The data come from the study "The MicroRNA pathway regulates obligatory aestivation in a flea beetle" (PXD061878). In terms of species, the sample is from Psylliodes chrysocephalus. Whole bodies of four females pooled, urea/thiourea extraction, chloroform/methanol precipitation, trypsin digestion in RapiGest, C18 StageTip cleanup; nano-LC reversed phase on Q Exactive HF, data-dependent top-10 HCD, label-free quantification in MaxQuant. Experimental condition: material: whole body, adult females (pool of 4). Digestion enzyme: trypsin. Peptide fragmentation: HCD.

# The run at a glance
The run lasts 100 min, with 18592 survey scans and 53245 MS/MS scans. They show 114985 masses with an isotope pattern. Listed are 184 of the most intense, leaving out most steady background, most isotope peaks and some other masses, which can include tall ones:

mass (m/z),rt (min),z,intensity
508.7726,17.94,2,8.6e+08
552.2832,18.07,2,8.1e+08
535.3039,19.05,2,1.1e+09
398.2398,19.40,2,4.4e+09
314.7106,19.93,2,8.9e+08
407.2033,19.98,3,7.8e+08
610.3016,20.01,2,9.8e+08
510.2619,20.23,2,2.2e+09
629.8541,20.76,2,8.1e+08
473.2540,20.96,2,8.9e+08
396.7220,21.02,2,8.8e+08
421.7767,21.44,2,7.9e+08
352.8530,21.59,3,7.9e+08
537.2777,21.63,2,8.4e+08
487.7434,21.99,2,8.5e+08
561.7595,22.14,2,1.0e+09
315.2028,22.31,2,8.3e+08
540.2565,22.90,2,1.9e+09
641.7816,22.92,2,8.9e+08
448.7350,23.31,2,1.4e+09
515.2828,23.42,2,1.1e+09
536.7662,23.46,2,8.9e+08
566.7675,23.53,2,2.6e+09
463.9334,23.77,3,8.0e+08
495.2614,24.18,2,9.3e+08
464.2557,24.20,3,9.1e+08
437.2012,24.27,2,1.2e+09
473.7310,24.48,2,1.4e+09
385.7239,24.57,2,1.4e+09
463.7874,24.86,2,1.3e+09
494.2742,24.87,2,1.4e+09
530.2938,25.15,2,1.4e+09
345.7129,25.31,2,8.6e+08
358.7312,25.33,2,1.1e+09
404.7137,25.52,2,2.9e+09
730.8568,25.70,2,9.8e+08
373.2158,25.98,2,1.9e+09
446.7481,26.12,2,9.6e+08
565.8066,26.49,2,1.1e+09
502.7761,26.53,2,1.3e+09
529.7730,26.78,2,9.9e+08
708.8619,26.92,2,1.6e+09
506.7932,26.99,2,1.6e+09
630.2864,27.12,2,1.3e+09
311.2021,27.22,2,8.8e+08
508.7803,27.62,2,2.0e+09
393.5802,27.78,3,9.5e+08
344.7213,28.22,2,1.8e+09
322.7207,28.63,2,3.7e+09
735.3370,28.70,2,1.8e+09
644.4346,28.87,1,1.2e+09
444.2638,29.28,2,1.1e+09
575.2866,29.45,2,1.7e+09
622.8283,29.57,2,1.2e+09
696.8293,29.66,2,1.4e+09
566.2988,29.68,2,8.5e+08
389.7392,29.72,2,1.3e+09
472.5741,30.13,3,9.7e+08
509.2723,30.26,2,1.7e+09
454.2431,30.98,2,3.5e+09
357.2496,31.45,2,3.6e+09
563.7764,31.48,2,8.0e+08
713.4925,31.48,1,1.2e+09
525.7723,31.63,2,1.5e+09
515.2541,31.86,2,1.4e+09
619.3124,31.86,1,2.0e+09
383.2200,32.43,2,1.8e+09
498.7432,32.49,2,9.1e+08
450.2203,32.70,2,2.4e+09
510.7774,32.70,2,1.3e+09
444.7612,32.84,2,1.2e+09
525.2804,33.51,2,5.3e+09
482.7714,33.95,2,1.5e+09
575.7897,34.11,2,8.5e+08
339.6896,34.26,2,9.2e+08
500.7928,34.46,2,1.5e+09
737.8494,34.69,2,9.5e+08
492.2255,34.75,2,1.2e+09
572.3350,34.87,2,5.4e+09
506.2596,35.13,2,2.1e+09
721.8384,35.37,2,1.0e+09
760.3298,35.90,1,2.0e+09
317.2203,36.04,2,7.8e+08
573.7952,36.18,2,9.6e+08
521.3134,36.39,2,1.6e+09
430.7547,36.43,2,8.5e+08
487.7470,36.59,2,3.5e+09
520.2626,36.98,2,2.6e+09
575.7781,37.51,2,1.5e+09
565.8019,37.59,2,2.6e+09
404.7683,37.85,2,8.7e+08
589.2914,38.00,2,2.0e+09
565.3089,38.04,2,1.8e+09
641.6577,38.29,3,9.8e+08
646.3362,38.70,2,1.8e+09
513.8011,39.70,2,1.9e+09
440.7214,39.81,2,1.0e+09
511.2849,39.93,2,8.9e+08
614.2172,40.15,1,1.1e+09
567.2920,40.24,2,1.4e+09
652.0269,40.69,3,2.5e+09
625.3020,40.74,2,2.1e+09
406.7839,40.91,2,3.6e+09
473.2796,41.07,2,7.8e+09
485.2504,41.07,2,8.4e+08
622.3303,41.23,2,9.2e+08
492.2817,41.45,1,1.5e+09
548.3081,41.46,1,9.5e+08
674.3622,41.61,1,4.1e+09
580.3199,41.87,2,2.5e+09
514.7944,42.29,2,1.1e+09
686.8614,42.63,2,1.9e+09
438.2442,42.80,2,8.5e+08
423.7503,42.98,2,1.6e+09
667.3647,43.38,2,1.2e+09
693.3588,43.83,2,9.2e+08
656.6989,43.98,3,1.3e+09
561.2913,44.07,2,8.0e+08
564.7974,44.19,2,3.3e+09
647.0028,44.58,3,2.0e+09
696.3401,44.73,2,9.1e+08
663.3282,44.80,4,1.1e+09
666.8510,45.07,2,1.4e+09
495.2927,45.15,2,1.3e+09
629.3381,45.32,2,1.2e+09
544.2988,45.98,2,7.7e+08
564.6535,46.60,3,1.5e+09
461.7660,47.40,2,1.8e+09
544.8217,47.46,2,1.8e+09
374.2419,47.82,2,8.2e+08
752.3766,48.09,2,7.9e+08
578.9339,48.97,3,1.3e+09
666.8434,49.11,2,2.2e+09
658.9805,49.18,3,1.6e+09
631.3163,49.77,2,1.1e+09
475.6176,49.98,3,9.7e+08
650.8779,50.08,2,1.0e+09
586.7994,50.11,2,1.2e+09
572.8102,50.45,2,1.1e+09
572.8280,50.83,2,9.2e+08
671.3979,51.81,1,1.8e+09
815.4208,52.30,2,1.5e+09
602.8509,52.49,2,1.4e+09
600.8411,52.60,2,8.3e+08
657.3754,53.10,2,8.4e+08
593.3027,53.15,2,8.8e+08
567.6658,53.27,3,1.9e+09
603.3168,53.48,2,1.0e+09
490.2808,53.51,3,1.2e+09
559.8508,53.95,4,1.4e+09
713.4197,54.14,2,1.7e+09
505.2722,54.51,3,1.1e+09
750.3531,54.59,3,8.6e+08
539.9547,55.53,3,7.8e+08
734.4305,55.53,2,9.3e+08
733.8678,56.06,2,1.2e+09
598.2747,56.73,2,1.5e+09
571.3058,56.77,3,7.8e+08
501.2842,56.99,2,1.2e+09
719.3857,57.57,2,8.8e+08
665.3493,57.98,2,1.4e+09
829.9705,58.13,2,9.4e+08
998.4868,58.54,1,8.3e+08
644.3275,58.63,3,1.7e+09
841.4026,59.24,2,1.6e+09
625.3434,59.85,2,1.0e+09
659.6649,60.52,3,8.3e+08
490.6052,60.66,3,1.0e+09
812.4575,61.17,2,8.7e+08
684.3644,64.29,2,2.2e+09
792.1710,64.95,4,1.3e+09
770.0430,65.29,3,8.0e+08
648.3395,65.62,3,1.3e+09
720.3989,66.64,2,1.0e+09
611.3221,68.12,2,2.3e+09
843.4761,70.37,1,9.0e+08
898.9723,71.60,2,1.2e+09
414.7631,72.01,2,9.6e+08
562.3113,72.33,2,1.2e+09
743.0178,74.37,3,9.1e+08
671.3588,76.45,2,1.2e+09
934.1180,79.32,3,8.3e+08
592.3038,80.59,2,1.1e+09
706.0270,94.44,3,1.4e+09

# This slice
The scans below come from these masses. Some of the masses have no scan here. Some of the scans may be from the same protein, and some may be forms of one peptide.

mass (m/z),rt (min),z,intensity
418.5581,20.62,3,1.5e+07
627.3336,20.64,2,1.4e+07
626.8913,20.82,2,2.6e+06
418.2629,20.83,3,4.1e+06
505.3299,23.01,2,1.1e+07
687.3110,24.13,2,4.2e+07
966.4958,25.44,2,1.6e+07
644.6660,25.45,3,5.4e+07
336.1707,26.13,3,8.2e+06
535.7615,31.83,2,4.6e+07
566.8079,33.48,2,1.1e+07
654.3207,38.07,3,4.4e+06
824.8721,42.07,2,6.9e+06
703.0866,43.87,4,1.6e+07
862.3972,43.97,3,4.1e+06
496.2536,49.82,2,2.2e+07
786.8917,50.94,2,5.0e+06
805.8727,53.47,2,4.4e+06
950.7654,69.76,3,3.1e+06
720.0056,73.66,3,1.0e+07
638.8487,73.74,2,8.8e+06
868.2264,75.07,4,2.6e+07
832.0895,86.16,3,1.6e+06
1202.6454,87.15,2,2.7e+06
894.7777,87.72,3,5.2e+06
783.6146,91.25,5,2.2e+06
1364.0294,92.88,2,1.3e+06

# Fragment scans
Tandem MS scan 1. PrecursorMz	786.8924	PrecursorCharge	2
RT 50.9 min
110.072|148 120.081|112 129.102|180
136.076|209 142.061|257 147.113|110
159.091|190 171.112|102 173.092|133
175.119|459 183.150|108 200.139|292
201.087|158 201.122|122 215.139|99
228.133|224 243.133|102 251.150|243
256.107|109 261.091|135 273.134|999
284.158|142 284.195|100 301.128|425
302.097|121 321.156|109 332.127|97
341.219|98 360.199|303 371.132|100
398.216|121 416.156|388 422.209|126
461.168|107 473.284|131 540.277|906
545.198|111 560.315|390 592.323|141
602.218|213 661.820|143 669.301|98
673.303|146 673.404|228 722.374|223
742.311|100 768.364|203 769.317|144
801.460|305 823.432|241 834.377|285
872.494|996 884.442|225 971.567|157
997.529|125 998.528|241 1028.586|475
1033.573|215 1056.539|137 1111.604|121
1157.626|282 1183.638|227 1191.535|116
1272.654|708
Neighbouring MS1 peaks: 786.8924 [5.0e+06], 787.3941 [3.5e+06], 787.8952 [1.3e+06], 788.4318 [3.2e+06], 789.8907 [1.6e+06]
Ions assigned:
y(1) 175.119
y(3) 360.199
y(4) 473.284
y(5) 560.315
y(6) 673.404
y(7) 801.460
y(8) 872.494
y(9) 971.567
y(10) 1028.586
y(11) 1157.626
y(12) 1272.654
b(2) 301.128
b(3) 416.156
b(4) 545.198
b(5) 602.218
a(2) 273.134
int. VA 171.112
int. LS 201.122
int. GVA 228.133
int. DEG 302.097
immonium W 159.091
Ranked matches:
#1 [Carbamidomethyl]-GWDEGVAQLSIGQR (prob. 70%)
From: peptidylprolyl isomerase (PSYICH_LOCUS14535, A0A9P0DBT2), if the peptide is right

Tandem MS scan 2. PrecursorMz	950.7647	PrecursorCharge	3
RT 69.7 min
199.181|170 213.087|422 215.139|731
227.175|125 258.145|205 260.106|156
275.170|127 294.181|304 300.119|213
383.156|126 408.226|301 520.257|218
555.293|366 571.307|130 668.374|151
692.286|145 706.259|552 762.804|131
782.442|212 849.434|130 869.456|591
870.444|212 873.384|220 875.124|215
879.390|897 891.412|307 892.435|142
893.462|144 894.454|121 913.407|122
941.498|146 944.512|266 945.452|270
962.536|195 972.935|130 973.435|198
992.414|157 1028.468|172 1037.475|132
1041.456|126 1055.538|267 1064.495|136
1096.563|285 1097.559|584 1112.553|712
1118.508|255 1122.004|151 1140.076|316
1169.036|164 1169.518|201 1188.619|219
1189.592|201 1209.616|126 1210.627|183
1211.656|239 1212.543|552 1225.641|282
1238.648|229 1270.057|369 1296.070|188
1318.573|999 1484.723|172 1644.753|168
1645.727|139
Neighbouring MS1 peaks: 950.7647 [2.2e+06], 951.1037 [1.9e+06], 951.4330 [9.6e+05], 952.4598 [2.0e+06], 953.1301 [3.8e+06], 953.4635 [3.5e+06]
Ions assigned:
y(2) 294.181
y(3) 408.226
y(4) 555.293
y(5) 668.374
y(7) 869.456
y(8) 1055.538
y(9) 1112.553
y(10) 1225.641
y(13) 1484.723
y(14) 1644.753
y(15)++ 891.412
y(16)++ 972.935
y(18)++ 1118.508
y(19)++ 1169.036
y(20)++ 1212.543
y(21)++ 1270.057
y(22)++ 1318.573
y(22)+++ 879.390
b(2) 215.139
y(17)-NH3++ 1028.468
int. PD 213.087
int. PDS 300.119
int. PDSTYQ 692.286
y(16)++ iso1 973.435
Ranked matches:
#1 LTPDSTYQYHC[Carbamidomethyl]GSDLGWSNLFNFK (prob. 99%)
From: Purple acid phosphatase (PSYICH_LOCUS823, A0A9P0CID5)

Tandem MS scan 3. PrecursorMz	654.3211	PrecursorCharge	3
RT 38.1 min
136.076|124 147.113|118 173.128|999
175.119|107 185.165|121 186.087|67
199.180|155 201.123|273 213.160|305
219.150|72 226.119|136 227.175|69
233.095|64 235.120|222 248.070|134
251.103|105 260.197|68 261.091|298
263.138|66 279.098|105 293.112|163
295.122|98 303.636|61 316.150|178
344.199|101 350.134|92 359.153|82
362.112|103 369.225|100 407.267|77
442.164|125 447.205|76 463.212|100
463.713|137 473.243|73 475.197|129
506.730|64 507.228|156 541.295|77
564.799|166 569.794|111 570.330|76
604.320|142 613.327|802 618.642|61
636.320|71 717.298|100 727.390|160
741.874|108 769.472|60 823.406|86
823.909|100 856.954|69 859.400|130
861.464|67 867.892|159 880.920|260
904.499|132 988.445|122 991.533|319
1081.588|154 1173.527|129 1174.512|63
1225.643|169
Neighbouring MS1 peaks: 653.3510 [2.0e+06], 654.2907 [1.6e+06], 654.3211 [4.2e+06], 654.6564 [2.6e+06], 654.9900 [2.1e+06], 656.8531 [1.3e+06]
Ions assigned:
y(1) 175.119
y(8) 904.499
y(9) 991.533
y(10)++ 564.799
y(11) 1225.643
y(11)++ 613.327
y(14)++ 741.874
y(15)++ 823.406
y(16)++ 880.920
b(2) 201.123
b(3) 316.150
y(11)-H2O++ 604.320
a(2) 173.128
int. IV-CO 185.165
int. NA 186.087
int. IV 213.160
int. PH 235.120
int. DY-CO 251.103
int. DY 279.098
int. DYA 350.134
immonium Y 136.076
y(15)++ iso1 823.909
Ranked matches:
#1 TVDYAADPHSGFNAIVQR (prob. 90%)
From: Uncharacterized protein (PSYICH_LOCUS12783, A0A9P0D669)

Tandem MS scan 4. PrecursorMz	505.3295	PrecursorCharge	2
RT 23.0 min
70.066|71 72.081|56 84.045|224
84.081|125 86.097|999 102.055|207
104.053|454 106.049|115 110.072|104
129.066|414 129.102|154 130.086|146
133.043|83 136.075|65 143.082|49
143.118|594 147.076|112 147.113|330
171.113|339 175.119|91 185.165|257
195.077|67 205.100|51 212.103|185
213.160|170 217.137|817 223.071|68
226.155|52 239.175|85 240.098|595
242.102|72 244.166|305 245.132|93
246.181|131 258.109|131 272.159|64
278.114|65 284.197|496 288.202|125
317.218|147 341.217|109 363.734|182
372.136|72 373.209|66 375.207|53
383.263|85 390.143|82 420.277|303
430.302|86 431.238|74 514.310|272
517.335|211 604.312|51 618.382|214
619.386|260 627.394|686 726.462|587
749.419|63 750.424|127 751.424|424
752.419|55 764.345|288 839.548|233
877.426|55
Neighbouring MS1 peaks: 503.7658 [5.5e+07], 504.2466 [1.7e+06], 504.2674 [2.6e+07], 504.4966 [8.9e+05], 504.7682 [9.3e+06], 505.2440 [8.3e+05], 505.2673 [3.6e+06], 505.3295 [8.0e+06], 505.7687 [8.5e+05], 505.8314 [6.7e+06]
Ions assigned:
y(1) 147.113
y(2) 244.166
y(4) 514.310
y(5) 627.394
y(6) 726.462
y(6)++ 363.734
y(7) 839.548
y(7)++ 420.277
b(2) 171.113
b(3) 284.197
b(4) 383.263
y(1)-H2O 129.102
y(1)-NH3 130.086
y(2)-H2O 226.155
a(2) 143.118
int. IV-CO 185.165
int. IV 213.160
immonium P 70.066
immonium V 72.081
immonium K-NH3 84.081
immonium L/I 86.097
Ranked matches:
#1 GIIVLNRPK (prob. 99%)
From: 3-hydroxyisobutyryl-CoA hydrolase, mitochondrial (PSYICH_LOCUS7937, A0A9P0GDW4)
Further peaks fit a co-eluting peptide: EQMTSLAVK, 2+, precursor 503.77. Ions: y(2) 246.181, b(2) 258.109, y(3) 317.218, y(4) 430.302, y(5) 517.335, y(6) 618.382, y(7) 749.419

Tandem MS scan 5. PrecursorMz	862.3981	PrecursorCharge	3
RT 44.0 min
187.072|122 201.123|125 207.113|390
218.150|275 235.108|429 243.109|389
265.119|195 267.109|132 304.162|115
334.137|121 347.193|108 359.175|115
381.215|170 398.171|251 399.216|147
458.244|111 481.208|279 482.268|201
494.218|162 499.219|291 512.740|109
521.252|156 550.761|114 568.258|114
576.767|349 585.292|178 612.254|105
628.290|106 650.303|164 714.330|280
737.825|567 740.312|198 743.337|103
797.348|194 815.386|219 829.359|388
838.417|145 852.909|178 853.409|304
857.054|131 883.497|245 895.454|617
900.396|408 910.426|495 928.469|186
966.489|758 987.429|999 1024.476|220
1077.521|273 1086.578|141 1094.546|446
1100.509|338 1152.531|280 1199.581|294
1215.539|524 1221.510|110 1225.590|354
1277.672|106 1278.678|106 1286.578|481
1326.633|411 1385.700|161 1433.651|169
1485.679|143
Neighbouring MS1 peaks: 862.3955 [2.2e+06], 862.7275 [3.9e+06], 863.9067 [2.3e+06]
Ions assigned:
y(3) 399.216
y(4) 585.292
y(5) 714.330
y(6) 829.359
y(7) 900.396
y(8) 987.429
y(8)++ 494.218
y(9) 1100.509
y(9)++ 550.761
y(10) 1215.539
y(11) 1286.578
y(12) 1433.651
b(2) 187.072
b(7) 740.312
b(8) 797.348
b(9) 910.426
b(10) 1024.476
b(10)++ 512.740
b(11) 1152.531
b(11)++ 576.767
b(12)++ 650.303
b(14) 1485.679
b(14)++ 743.337
y(4)-NH3 568.258
int. LS 201.123
int. NQ 243.109
Ranked matches:
#1 GEVSHTEGINQFADLSADEWSHR (prob. 90%)
From: Cathepsin propeptide inhibitor domain-containing protein (PSYICH_LOCUS2552, A0A9P0CJI4)

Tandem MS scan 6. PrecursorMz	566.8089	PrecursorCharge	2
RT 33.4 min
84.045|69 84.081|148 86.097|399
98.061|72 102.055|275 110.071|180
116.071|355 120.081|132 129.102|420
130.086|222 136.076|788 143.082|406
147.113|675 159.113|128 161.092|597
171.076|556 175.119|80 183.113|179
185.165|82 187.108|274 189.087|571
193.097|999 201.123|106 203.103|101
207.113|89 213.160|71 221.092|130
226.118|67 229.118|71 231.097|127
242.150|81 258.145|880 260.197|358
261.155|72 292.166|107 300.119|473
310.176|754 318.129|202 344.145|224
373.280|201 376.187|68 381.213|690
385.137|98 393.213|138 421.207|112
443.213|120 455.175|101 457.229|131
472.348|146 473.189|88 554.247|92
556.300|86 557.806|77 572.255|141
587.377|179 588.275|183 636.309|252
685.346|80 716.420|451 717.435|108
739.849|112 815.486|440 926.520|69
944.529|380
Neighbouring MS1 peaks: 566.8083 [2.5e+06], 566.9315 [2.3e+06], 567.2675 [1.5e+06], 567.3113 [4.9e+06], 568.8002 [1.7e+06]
Ions assigned:
y(1) 147.113
y(2) 260.197
y(3) 373.280
y(4) 472.348
y(5) 587.377
y(6) 716.420
y(7) 815.486
y(8) 944.529
b(2) 189.087
b(3) 318.129
y(1)-H2O 129.102
y(1)-NH3 130.086
y(8)-H2O 926.520
b(2)-H2O 171.076
b(3)-H2O 300.119
a(2) 161.092
parent-H2O++ 557.806
int. VED 344.145
int. VEDV 443.213
int. EDVI 457.229
int. EVED 473.189
immonium E-H2O 84.045
immonium K-NH3 84.081
immonium L/I 86.097
immonium E 102.055
Ranked matches:
#1 STEVEDVIIK (prob. 99%)
From: 3-hydroxyisobutyryl-CoA hydrolase, mitochondrial (PSYICH_LOCUS7937, A0A9P0GDW4)

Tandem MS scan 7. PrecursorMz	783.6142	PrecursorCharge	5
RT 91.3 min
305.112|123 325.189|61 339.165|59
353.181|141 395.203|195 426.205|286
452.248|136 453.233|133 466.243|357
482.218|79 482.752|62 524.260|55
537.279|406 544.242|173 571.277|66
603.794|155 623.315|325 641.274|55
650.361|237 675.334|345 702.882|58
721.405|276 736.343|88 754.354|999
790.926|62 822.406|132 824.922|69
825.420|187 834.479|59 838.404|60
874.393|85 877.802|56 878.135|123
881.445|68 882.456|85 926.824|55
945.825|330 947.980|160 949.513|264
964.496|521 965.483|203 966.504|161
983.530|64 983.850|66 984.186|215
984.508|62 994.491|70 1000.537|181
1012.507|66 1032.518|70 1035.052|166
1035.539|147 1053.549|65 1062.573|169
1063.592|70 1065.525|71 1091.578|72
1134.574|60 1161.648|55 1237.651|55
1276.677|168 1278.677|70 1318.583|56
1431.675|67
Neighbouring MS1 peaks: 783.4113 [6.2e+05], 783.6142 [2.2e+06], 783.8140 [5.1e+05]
Ions assigned:
y(4) 466.243
y(5) 537.279
y(6) 650.361
y(7) 721.405
y(8) 834.479
y(9) 949.513
y(10) 1062.573
y(11) 1161.648
y(12) 1276.677
y(13)++ 702.882
y(19)++ 1035.052
y(20)++ 1091.578
y(24)+++ 877.802
y(25)+++ 926.824
y(26)+++ 945.825
y(27)+++ 983.530
y(29)+++ 1053.549
b(4) 395.203
b(6) 623.315
b(7) 754.354
b(8)++ 426.205
b(9) 964.496
b(9)++ 482.752
y(23)-H2O++ 1278.677
b(7)-H2O 736.343
y(24)+++ iso1 878.135
Ranked matches:
#1 LHSGDLMPLIGFGTYQIHGDELIKDVLDLALAAGYR selected as M+2 (prob. 95%)
#2 LHSGDLMPLIGFGTYQ[Deamidated]IHGDELIKDVLDLALAAGYR selected as M+1 (prob. 5%)
From: NADP-dependent oxidoreductase domain-containing protein (PSYICH_LOCUS9246, A0A9P0GG91)

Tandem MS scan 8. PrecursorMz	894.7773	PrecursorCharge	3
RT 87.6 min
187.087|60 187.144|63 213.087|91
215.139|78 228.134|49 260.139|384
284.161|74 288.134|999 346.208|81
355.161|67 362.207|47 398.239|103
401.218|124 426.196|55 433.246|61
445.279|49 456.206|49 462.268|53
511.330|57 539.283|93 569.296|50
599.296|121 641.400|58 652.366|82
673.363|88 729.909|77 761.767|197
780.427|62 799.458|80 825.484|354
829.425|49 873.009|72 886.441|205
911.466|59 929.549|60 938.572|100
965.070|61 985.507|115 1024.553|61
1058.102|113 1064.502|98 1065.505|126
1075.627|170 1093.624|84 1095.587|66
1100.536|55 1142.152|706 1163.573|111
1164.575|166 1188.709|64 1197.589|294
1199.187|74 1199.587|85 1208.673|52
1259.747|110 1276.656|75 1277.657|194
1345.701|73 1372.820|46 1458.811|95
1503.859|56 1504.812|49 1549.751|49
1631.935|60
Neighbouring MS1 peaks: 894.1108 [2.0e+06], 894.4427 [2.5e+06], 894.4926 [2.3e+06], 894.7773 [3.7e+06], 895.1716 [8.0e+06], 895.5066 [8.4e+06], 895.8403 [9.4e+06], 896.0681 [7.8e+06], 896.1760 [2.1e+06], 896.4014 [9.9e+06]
Ions assigned:
y(7) 829.425
y(8) 886.441
y(9) 985.507
y(10) 1100.536
y(11) 1197.589
y(11)++ 599.296
b(2) 215.139
b(3) 362.207
b(4) 433.246
a(2) 187.144
Ranked matches:
#1 TLFAMPETQIGFFPDVGGSYFLSR selected as M+2 (prob. 90%)
From: 3-hydroxyisobutyryl-CoA hydrolase, mitochondrial (PSYICH_LOCUS7937, A0A9P0GDW4)

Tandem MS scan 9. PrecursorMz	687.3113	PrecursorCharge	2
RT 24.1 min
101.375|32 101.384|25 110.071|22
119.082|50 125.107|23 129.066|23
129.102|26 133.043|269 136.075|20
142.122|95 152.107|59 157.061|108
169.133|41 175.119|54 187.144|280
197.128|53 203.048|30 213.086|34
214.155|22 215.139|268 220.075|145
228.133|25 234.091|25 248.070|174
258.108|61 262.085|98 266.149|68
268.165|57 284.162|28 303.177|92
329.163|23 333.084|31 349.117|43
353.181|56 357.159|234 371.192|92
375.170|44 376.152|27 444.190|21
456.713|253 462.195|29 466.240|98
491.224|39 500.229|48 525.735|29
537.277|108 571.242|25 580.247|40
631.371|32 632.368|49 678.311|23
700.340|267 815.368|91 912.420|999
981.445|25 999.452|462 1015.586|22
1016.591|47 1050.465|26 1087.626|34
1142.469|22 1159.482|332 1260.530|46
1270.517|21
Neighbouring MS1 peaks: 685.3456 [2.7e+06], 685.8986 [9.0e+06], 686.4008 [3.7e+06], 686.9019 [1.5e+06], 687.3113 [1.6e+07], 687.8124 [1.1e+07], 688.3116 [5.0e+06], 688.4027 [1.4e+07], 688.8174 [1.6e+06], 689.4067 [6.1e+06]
Ions assigned:
y(1) 175.119
y(3) 303.177
y(4) 466.240
y(5) 537.277
y(6) 700.340
y(7) 815.368
y(8) 912.420
y(8)++ 456.713
y(9) 999.452
y(9)++ 500.229
y(10) 1159.482
y(10)++ 580.247
y(11) 1260.530
b(2) 215.139
b(3) 375.170
y(9)-H2O 981.445
y(9)-H2O++ 491.224
y(10)-H2O++ 571.242
b(2)-H2O 197.128
b(3)-H2O 357.159
b(4)-H2O 444.190
a(2) 187.144
parent-H2O++ 678.311
int. GA 129.066
int. PD 213.086
int. C[Carbamidomethyl]S-CO 220.075
int. TC[Carbamidomethyl]-CO 234.091
int. C[Carbamidomethyl]S 248.070
int. TC[Carbamidomethyl] 262.085
int. TC[Carbamidomethyl]S 349.117
int. PDY 376.152
immonium C(cam) 133.043
immonium Y 136.075
Ranked matches:
#1 LTC[Carbamidomethyl]SPDYAYGAR (prob. 99%)
From: peptidylprolyl isomerase (PSYICH_LOCUS14535, A0A9P0DBT2)

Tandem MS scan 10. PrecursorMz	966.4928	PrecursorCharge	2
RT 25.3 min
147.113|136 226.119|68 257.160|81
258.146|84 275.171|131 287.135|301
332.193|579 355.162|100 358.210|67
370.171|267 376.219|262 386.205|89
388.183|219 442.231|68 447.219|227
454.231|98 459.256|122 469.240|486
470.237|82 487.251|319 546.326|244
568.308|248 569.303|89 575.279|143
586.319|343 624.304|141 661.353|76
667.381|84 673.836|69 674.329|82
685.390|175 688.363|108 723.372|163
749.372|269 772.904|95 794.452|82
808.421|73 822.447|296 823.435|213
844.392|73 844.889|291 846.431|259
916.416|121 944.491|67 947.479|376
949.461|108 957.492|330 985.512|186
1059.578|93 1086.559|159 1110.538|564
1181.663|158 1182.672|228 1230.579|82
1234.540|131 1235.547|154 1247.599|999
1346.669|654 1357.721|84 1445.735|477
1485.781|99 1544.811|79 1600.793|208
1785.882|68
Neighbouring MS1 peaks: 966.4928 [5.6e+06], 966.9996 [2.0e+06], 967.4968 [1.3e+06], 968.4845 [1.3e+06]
Ions assigned:
y(1) 147.113
y(2) 275.171
y(3) 332.193
y(4) 447.219
y(5) 575.279
y(6) 688.363
y(8) 846.431
y(9) 947.479
y(10) 1110.538
y(11) 1247.599
y(11)++ 624.304
y(12) 1346.669
y(12)++ 673.836
y(13) 1445.735
y(13)++ 723.372
y(14) 1544.811
y(14)++ 772.904
y(15)++ 823.435
b(3) 287.135
b(4) 388.183
b(5) 487.251
b(6) 586.319
b(7) 685.390
b(8) 822.447
b(9) 985.512
b(10) 1086.559
b(13) 1357.721
b(14) 1485.781
b(15) 1600.793
b(17) 1785.882
y(2)-H2O 257.160
y(2)-NH3 258.146
y(11)-NH3 1230.579
b(4)-H2O 370.171
b(5)-H2O 469.240
b(6)-H2O 568.308
b(7)-H2O 667.381
a(5) 459.256
a(8) 794.452
parent-H2O++ 957.492
int. GQTV 386.205
Ranked matches:
#1 TGQTVVVHYTGTLQDGQK (prob. 99%)
From: peptidylprolyl isomerase (PSYICH_LOCUS14535, A0A9P0DBT2)

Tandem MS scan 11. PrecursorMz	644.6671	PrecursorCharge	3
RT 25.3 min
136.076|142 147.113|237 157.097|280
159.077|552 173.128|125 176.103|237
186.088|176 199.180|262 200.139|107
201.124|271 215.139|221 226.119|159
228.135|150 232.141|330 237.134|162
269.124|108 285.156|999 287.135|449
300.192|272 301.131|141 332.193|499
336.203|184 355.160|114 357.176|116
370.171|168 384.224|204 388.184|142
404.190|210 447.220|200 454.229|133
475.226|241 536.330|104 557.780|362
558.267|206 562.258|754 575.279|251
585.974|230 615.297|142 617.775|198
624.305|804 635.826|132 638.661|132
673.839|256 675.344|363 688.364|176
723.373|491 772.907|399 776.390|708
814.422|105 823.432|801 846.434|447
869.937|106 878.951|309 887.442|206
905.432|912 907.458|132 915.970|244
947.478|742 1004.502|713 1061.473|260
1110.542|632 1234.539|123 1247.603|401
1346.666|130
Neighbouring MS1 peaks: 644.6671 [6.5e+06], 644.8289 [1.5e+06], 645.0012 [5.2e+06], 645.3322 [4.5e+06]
Same neutral mass as scan 10, in a different charge state and at about the same time. Shared peaks include that scan's y(10), y(11), y(11)++, y(12), y(12)++, y(13)++, y(14)++ and y(15)++.
Ions assigned:
y(1) 147.113
y(3) 332.193
y(4) 447.220
y(5) 575.279
y(6) 688.364
y(8) 846.434
y(9) 947.478
y(10) 1110.542
y(11) 1247.603
y(11)++ 624.305
y(12) 1346.666
y(12)++ 673.839
y(13)++ 723.373
y(14)++ 772.907
y(15)++ 823.432
y(17)++ 915.970
b(2) 159.077
b(3) 287.135
b(4) 388.184
y(11)-H2O++ 615.297
y(15)-H2O++ 814.422
y(16)-NH3++ 878.951
y(17)-NH3++ 907.458
b(3)-H2O 269.124
b(4)-H2O 370.171
parent-H2O+++ 638.661
int. TV-CO 173.128
int. GQ 186.088
int. TV 201.124
int. TL 215.139
int. VH 237.134
int. TVV 300.192
int. HY 301.131
int. VVH 336.203
int. LQD 357.176
immonium Y 136.076
Ranked matches:
#1 TGQTVVVHYTGTLQDGQK (prob. 99%)
From: peptidylprolyl isomerase (PSYICH_LOCUS14535, A0A9P0DBT2)
Further peaks fit a co-eluting peptide: GVQVETLSAGDGR, 2+, precursor 644.83. Ions: b(2) 157.097, y(2) 232.141, b(3) 285.156, b(4) 384.224, y(4) 404.190, y(5) 475.226, y(6) 562.258, y(7) 675.344, y(8) 776.390, y(9) 905.432, y(10) 1004.502

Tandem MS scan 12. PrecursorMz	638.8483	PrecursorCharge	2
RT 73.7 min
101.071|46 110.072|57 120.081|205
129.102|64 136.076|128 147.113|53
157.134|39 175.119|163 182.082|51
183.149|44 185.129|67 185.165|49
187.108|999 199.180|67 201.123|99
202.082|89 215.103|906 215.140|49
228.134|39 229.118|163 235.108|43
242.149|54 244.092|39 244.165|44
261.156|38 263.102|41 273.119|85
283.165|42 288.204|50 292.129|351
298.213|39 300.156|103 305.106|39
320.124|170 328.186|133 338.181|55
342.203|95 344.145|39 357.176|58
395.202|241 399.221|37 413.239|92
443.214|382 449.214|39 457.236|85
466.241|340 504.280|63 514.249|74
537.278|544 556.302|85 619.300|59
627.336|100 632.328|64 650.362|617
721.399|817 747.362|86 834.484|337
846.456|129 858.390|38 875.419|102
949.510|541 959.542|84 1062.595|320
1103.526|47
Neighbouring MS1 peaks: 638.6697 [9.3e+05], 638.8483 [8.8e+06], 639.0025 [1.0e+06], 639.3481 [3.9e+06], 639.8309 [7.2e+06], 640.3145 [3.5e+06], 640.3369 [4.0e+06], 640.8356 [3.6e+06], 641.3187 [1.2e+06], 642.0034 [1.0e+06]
Ions assigned:
y(1) 175.119
y(2) 338.181
y(3) 395.202
y(4) 466.241
y(5) 537.278
y(6) 650.362
y(7) 721.399
y(8) 834.484
y(9) 949.510
y(10) 1062.595
b(2) 215.103
b(3) 328.186
b(4) 443.214
b(5) 556.302
b(6) 627.336
y(4)-NH3 449.214
a(2) 187.108
int. LA-CO 157.134
int. LA 185.129
int. LD-CO 201.123
int. LD 229.118
int. AGY 292.129
int. LAL 298.213
int. DLA 300.156
int. LDL 342.203
int. LDLA 413.239
immonium Y 136.076
Ranked matches:
#1 DVLDLALAAGYR (prob. 99%)
From: NADP-dependent oxidoreductase domain-containing protein (PSYICH_LOCUS9246, A0A9P0GG91)

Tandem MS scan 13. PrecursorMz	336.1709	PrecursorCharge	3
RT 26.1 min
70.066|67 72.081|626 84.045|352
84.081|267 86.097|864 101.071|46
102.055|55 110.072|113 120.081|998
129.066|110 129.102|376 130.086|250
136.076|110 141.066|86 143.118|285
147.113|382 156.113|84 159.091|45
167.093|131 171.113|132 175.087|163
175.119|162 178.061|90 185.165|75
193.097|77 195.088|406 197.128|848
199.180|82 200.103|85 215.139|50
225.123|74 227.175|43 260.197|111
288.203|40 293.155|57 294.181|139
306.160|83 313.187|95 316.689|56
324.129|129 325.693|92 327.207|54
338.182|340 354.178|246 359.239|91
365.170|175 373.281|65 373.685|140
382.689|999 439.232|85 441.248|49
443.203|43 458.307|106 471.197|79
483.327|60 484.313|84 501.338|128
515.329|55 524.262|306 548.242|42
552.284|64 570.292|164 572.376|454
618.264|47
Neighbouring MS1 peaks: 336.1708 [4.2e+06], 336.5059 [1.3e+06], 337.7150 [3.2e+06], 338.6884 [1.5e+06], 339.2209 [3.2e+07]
Ions assigned:
y(1) 147.113
y(2) 294.181
y(3) 441.248
y(4) 570.292
y(5)++ 354.178
y(6)++ 382.689
y(7)++ 439.232
y(7)+++ 293.155
y(1)-H2O 129.102
y(1)-NH3 130.086
y(4)-H2O 552.284
y(6)-H2O++ 373.685
b(2)-H2O 225.123
b(5)-H2O 548.242
a(1) 102.055
a(2) 215.139
int. GHE 324.129
int. GHEF 471.197
immonium E-H2O 84.045
immonium K-NH3 84.081
immonium L/I 86.097
immonium H 110.072
immonium F 120.081
Ranked matches:
#1 ELGHEFFK (prob. 99%)
From: 3-hydroxyisobutyryl-CoA hydrolase, mitochondrial (PSYICH_LOCUS7937, A0A9P0GDW4)

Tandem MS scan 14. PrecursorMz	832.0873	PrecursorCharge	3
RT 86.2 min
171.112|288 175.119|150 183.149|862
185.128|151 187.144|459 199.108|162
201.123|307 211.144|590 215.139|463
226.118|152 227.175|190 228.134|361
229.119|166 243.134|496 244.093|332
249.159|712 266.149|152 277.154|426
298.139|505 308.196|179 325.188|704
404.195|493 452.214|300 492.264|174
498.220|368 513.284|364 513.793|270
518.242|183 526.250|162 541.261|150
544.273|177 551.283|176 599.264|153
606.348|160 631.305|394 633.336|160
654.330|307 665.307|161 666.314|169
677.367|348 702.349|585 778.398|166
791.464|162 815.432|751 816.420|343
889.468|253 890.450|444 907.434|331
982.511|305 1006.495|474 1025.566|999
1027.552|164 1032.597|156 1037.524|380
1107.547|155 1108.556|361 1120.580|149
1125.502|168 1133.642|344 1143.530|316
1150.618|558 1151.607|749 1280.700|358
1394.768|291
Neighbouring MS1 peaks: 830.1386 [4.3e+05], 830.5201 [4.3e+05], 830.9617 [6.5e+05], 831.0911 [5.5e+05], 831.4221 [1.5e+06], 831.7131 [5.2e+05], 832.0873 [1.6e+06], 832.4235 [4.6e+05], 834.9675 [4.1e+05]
Ions assigned:
y(4) 544.273
y(5) 631.305
y(6) 702.349
y(7) 815.432
y(9) 1025.566
y(9)++ 513.284
y(19)++ 1108.556
b(2) 277.154
b(9)-H2O 1125.502
a(2) 249.159
int. PLN 325.188
Ranked matches:
#1 LYTFLEC[Carbamidomethyl]DTPLNPLLASYFSK selected as M+2 (prob. 90%)
From: Serine/threonine-protein phosphatase 6 regulatory subunit 3 (PSYICH_LOCUS2349, A0A9P0CJE1)

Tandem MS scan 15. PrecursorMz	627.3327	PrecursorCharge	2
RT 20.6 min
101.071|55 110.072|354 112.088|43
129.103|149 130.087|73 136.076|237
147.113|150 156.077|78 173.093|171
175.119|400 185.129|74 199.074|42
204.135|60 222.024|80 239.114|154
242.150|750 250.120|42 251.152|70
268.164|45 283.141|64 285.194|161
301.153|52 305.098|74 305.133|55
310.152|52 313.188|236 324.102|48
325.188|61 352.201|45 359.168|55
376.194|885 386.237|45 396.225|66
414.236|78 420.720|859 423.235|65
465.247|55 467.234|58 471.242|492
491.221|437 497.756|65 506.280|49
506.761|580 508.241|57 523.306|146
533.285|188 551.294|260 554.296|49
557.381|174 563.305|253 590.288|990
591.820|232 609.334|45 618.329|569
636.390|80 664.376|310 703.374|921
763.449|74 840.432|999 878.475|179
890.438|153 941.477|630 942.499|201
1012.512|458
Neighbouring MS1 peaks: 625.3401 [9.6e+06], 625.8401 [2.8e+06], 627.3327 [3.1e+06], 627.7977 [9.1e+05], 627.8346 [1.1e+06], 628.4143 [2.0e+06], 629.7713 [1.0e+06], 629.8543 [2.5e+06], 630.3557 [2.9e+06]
Ions assigned:
y(1) 175.119
y(3) 376.194
y(4) 491.221
y(5) 590.288
y(6) 703.374
y(7) 840.432
y(7)++ 420.720
y(8) 941.477
y(8)++ 471.242
y(9) 1012.512
y(9)++ 506.761
y(10)++ 563.305
y(11)++ 591.820
b(3) 242.150
b(4) 313.188
b(5) 414.236
b(6) 551.294
b(7) 664.376
b(8) 763.449
b(9) 878.475
y(3)-NH3 359.168
y(9)-H2O++ 497.756
y(10)-H2O++ 554.296
b(5)-H2O 396.225
b(6)-H2O 533.285
a(2) 101.071
a(4) 285.194
a(5) 386.237
parent-H2O++ 618.329
int. AT 173.093
int. IA 185.129
int. TH 239.114
int. HL 251.152
int. ATH 310.152
int. THL 352.201
int. IATH 423.235
int. HLVD 465.247
immonium H 110.072
immonium R-NH3 112.088
Ranked matches:
#1 AGIATHLVDSNR (prob. 99%)
From: 3-hydroxyisobutyryl-CoA hydrolase, mitochondrial (PSYICH_LOCUS7937, A0A9P0GDW4)

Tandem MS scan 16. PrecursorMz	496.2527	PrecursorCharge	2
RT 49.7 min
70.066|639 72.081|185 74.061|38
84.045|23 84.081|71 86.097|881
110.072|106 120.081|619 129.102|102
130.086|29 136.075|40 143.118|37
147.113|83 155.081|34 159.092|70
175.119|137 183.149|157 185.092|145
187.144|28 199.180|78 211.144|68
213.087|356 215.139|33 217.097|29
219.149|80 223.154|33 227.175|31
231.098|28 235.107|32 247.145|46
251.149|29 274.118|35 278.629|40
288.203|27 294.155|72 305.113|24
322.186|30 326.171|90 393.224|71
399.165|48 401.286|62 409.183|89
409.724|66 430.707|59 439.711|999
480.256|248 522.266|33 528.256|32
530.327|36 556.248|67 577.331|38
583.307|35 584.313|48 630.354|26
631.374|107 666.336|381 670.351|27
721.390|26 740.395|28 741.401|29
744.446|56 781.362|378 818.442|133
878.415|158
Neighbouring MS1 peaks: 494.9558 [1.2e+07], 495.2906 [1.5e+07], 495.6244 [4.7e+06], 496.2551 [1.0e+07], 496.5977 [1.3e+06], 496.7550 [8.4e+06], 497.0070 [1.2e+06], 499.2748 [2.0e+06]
Ions assigned:
y(1) 175.119
y(2) 322.186
y(3) 393.224
y(4) 480.256
y(5) 666.336
y(6) 781.362
y(7) 878.415
y(7)++ 439.711
b(2) 211.144
b(3) 326.171
y(7)-H2O++ 430.707
a(2) 183.149
int. PD-CO 185.092
int. PD 213.087
int. WS 274.118
int. PDW 399.165
immonium P 70.066
immonium L/I 86.097
immonium F 120.081
immonium W 159.092
Ranked matches:
#1 LPDWSAFR (prob. 99%)
From: Purple acid phosphatase (PSYICH_LOCUS823, A0A9P0CID5)
Further peaks fit a co-eluting peptide: KEPLDVGITEIIR, 3+, precursor 494.96. Ions: y(2) 288.203, y(3) 401.286, y(4) 530.327, b(5) 583.307, y(5) 631.374

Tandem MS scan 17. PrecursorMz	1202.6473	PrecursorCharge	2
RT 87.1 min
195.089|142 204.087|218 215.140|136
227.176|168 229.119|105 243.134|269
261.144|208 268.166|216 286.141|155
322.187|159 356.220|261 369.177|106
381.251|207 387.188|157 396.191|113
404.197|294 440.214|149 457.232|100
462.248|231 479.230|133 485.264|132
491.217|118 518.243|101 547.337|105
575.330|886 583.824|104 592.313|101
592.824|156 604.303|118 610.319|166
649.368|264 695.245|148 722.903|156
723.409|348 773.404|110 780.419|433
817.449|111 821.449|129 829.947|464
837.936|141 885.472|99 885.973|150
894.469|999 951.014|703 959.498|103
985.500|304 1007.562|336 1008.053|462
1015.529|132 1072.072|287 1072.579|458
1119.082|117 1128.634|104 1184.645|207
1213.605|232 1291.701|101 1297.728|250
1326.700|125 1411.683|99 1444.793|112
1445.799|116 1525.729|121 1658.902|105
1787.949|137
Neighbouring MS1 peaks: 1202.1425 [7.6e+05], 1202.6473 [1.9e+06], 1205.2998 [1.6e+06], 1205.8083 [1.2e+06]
Ions assigned:
y(2) 261.144
y(8) 959.498
b(2) 195.089
b(5) 462.248
b(6) 575.330
b(12) 1184.645
b(12)++ 592.824
b(13) 1297.728
b(13)++ 649.368
b(14) 1444.793
b(14)++ 722.903
b(15)++ 780.419
b(16) 1658.902
b(16)++ 829.947
b(17) 1787.949
b(17)++ 894.469
b(18)++ 951.014
b(19)++ 1007.562
b(20)++ 1072.072
b(21)++ 1128.634
y(2)-H2O 243.134
y(4)-H2O 485.264
b(12)-H2O++ 583.824
b(16)-NH3++ 821.449
b(17)-H2O++ 885.472
b(17)-NH3++ 885.973
a(6) 547.337
int. TL 215.140
int. II 227.176
int. VE 229.119
int. PGI 268.166
int. ELL 356.220
int. PGII 381.251
int. PPNS 396.191
int. DVEL 457.232
int. FDVE 491.217
int. PPNSTL 610.319
b(14)++ iso1 723.409
b(20)++ iso1 1072.579
b(14) iso1 1445.799
Ranked matches:
#1 GHPGIIPPNSTLIFDVELLEIE selected as M+1 (prob. 99%)
From: peptidylprolyl isomerase (PSYICH_LOCUS14535, A0A9P0DBT2)

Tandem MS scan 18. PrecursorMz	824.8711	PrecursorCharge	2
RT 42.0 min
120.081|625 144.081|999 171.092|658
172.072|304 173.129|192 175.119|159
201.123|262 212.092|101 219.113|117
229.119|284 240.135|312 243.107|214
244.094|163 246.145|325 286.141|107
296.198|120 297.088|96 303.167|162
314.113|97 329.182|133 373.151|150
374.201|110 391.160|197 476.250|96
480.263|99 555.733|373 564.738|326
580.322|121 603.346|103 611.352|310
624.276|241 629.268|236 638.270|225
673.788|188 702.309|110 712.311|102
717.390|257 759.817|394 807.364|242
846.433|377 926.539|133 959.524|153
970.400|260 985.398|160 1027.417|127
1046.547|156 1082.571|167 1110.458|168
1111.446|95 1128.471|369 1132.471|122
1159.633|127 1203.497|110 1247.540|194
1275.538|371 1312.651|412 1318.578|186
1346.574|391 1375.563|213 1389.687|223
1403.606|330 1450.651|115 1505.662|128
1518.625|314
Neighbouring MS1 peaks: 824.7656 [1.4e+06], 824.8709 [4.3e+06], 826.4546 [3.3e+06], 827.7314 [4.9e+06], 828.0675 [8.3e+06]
Ions assigned: none made
Ranked matches: unassigned

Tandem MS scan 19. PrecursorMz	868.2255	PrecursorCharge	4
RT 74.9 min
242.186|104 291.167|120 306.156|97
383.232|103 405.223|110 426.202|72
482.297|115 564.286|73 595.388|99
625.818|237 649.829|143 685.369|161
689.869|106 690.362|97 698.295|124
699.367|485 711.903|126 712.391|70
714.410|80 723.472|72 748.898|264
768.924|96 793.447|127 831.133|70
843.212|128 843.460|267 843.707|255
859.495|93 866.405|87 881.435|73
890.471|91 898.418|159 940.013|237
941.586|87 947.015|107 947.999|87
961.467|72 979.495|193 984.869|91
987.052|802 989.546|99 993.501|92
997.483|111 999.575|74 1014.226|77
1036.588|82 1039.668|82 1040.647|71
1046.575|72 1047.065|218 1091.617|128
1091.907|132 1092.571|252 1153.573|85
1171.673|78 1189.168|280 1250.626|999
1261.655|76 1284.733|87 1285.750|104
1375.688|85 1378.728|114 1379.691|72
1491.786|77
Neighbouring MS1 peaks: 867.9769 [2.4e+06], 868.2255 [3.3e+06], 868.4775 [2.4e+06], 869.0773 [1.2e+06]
Ions assigned: none made
Ranked matches: unknown

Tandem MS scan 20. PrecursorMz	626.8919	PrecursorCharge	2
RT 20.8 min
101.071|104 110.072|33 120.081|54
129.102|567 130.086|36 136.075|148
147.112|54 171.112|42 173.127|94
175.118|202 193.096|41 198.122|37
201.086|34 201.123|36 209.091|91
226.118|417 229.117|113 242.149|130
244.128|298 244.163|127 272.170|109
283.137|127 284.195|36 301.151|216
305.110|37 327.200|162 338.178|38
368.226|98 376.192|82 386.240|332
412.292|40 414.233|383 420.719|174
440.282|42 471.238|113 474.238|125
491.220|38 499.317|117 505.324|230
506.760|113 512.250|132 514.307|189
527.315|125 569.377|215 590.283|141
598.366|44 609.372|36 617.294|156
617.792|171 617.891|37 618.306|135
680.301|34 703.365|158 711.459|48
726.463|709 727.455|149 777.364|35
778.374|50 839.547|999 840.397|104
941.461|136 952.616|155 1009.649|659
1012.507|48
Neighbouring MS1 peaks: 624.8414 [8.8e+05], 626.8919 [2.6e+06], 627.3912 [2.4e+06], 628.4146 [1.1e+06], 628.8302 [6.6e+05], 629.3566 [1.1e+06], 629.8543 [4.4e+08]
Against scan 4, the neutral mass is about 243.12 Da heavier. Recurring here: scan 4's y(1), y(2), y(4), y(6) and y(7). Shifted by that mass: that scan's b(2) to 414.233 (b(4) here), b(3) to 527.315 (b(5) here).
Ions assigned:
y(1) 147.112
y(2) 244.163
y(4) 514.307
y(6) 726.463
y(7) 839.547
y(8) 952.616
y(9) 1009.649
y(9)++ 505.324
y(10)++ 569.377
b(2) 244.128
b(3) 301.151
b(4) 414.233
b(5) 527.315
y(1)-H2O 129.102
y(1)-NH3 130.086
b(2)-H2O 226.118
b(3)-H2O 283.137
b(6)-NH3 609.372
a(4) 386.240
a(5) 499.317
parent-H2O++ 617.891
int. GI 171.112
int. GII 284.195
int. VLN 327.200
int. KGII 412.292
int. IVLN 440.282
Ranked matches:
#1 DKGIIVLNRPK (prob. 99%)
From: 3-hydroxyisobutyryl-CoA hydrolase, mitochondrial (PSYICH_LOCUS7937, A0A9P0GDW4)
Further peaks fit a co-eluting peptide: AGIATHLVDSNR, 2+, precursor 627.33. Ions: y(1) 175.118, b(3) 242.149, y(3) 376.192, y(4) 491.220, y(5) 590.283, y(6) 703.365, y(9) 1012.507

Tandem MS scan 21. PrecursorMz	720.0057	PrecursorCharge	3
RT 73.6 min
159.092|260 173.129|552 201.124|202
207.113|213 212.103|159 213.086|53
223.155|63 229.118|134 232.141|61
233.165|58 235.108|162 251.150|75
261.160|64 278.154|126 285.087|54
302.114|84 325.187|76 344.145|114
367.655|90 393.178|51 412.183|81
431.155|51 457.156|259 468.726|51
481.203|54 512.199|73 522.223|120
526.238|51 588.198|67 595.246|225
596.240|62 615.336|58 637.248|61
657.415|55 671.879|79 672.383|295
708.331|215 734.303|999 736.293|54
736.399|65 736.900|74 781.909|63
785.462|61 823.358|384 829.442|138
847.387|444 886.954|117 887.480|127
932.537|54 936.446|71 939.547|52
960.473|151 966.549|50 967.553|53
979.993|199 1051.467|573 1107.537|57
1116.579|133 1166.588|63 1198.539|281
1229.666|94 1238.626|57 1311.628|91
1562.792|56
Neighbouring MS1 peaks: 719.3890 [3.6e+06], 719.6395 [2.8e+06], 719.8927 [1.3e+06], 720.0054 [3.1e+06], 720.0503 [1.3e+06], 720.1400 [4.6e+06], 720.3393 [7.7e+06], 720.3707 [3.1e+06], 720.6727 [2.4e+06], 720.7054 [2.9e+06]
Ions assigned:
y(2) 278.154
y(3) 393.178
y(4) 522.223
y(5) 637.248
y(6) 734.303
y(6)++ 367.655
y(7) 847.387
y(8) 960.473
y(9) 1107.537
b(2) 251.150
b(4) 481.203
b(5) 595.246
b(6) 708.331
b(7) 823.358
b(7)++ 412.183
b(8) 936.446
b(8)++ 468.726
b(9) 1051.467
b(9)++ 526.238
b(10) 1198.539
b(11) 1311.628
a(2) 223.155
int. ID-CO 201.124
int. PD 213.086
int. ID 229.118
int. FI-CO 233.165
int. FI 261.160
int. IDD 344.145
int. PDED 457.156
int. PDEDM 588.198
Ranked matches:
#1 HIDDNIDLDFIIPDEDMK (prob. 99%)
From: NADP-dependent oxidoreductase domain-containing protein (PSYICH_LOCUS9246, A0A9P0GG91)

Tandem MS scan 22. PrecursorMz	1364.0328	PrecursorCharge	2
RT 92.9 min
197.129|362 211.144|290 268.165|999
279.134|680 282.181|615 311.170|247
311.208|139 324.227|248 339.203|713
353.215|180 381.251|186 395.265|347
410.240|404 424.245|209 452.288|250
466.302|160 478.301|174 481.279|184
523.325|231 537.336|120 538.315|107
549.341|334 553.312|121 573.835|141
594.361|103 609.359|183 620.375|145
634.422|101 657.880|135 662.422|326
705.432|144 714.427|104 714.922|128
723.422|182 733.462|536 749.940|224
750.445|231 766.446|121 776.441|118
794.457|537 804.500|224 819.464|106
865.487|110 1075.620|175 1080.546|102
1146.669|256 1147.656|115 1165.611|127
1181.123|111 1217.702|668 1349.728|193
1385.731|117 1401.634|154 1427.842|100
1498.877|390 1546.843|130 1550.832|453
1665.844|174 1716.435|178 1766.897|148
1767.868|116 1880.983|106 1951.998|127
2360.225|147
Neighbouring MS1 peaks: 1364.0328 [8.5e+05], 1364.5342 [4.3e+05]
Ions assigned: none made
Ranked matches: none found

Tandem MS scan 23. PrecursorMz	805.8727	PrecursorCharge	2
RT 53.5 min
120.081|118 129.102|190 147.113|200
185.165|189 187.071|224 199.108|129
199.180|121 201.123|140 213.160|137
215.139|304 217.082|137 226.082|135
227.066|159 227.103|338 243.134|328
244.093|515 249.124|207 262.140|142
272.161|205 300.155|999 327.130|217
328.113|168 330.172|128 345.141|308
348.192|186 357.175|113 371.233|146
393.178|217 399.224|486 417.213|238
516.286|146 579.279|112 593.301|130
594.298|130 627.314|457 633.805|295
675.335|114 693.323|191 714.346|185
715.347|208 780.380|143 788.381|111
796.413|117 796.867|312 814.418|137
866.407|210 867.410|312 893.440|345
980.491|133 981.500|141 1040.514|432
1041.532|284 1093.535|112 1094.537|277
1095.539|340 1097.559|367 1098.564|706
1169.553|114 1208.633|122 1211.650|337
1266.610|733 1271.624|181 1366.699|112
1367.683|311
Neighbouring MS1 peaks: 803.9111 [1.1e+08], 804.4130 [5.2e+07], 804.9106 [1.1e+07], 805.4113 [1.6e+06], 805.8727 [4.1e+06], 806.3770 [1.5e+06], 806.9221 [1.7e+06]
Ions assigned:
y(1) 147.113
y(2) 262.140
y(3) 393.178
y(5) 579.279
y(6) 693.323
y(8) 893.440
y(9) 1040.514
y(10) 1169.553
y(11) 1266.610
y(11)++ 633.805
b(2) 244.093
b(3) 345.141
y(1)-H2O 129.102
b(2)-H2O 226.082
b(2)-NH3 227.066
b(3)-H2O 327.130
b(3)-NH3 328.113
parent-H2O++ 796.867
int. FSL 348.192
immonium F 120.081
Ranked matches:
#1 QDTPEFSLNSVMDK (prob. 99%)
From: 3-hydroxyisobutyryl-CoA hydrolase, mitochondrial (PSYICH_LOCUS7937, A0A9P0GDW4)

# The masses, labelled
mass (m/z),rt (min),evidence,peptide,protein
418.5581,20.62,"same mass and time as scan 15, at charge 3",AGIATHLVDSNR,"3-hydroxyisobutyryl-CoA hydrolase, mitochondrial (A0A9P0GDW4)"
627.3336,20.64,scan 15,AGIATHLVDSNR,"3-hydroxyisobutyryl-CoA hydrolase, mitochondrial (A0A9P0GDW4)"
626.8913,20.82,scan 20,DKGIIVLNRPK,"3-hydroxyisobutyryl-CoA hydrolase, mitochondrial (A0A9P0GDW4)"
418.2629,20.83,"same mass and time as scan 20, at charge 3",DKGIIVLNRPK,"3-hydroxyisobutyryl-CoA hydrolase, mitochondrial (A0A9P0GDW4)"
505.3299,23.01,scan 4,GIIVLNRPK,"3-hydroxyisobutyryl-CoA hydrolase, mitochondrial (A0A9P0GDW4)"
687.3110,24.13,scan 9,LTC[Carbamidomethyl]SPDYAYGAR,peptidylprolyl isomerase (A0A9P0DBT2)
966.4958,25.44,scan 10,TGQTVVVHYTGTLQDGQK,peptidylprolyl isomerase (A0A9P0DBT2)
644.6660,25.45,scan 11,TGQTVVVHYTGTLQDGQK,peptidylprolyl isomerase (A0A9P0DBT2)
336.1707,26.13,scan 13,ELGHEFFK,"3-hydroxyisobutyryl-CoA hydrolase, mitochondrial (A0A9P0GDW4)"
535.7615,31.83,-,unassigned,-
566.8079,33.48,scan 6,STEVEDVIIK,"3-hydroxyisobutyryl-CoA hydrolase, mitochondrial (A0A9P0GDW4)"
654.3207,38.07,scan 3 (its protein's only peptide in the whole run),TVDYAADPHSGFNAIVQR,Uncharacterized protein (A0A9P0D669) (rests on one peptide)
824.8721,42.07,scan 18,unassigned,-
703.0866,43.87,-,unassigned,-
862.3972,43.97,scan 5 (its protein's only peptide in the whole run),GEVSHTEGINQFADLSADEWSHR,Cathepsin propeptide inhibitor domain-containing protein (A0A9P0CJI4) (rests on one peptide)
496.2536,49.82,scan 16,LPDWSAFR,Purple acid phosphatase (A0A9P0CID5)
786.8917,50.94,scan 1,[Carbamidomethyl]-GWDEGVAQLSIGQR (uncertain),"peptidylprolyl isomerase (A0A9P0DBT2), if the peptide is right"
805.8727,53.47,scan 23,QDTPEFSLNSVMDK,"3-hydroxyisobutyryl-CoA hydrolase, mitochondrial (A0A9P0GDW4)"
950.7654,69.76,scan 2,LTPDSTYQYHC[Carbamidomethyl]GSDLGWSNLFNFK,Purple acid phosphatase (A0A9P0CID5)
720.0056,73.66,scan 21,HIDDNIDLDFIIPDEDMK,NADP-dependent oxidoreductase domain-containing protein (A0A9P0GG91)
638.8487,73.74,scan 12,DVLDLALAAGYR,NADP-dependent oxidoreductase domain-containing protein (A0A9P0GG91)
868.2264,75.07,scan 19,unassigned,-
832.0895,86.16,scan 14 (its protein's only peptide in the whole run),LYTFLEC[Carbamidomethyl]DTPLNPLLASYFSK selected as M+2,Serine/threonine-protein phosphatase 6 regulatory subunit 3 (A0A9P0CJE1) (rests on one peptide)
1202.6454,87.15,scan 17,GHPGIIPPNSTLIFDVELLEIE selected as M+1,peptidylprolyl isomerase (A0A9P0DBT2)
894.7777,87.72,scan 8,TLFAMPETQIGFFPDVGGSYFLSR selected as M+2,"3-hydroxyisobutyryl-CoA hydrolase, mitochondrial (A0A9P0GDW4)"
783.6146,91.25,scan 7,LHSGDLMPLIGFGTYQIHGDELIKDVLDLALAAGYR selected as M+2,NADP-dependent oxidoreductase domain-containing protein (A0A9P0GG91)
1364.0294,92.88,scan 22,unassigned,-

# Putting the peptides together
- Scans 2 and 16: 2 peptides of Purple acid phosphatase (PSYICH_LOCUS823, A0A9P0CID5). These scans cover residues 93-116 and 379-386 of its 450 residues.
- Scans 4, 6, 8, 13, 15, 20 and 23: 7 peptides of 3-hydroxyisobutyryl-CoA hydrolase, mitochondrial (PSYICH_LOCUS7937, A0A9P0GDW4). These scans cover residues 27-36, 40-50, 106-113, 157-180, 204-215 and 242-255 of its 275 residues.
- Scans 7, 12 and 21: 3 peptides of NADP-dependent oxidoreductase domain-containing protein (PSYICH_LOCUS9246, A0A9P0GG91). These scans cover residues 40-75 and 200-217 of its 235 residues.
- Scans 9, 10, 11 and 17: 3 peptides of peptidylprolyl isomerase (PSYICH_LOCUS14535, A0A9P0DBT2). These scans cover residues 19-36 and 75-108 of its 108 residues. Scan 1 may belong here too.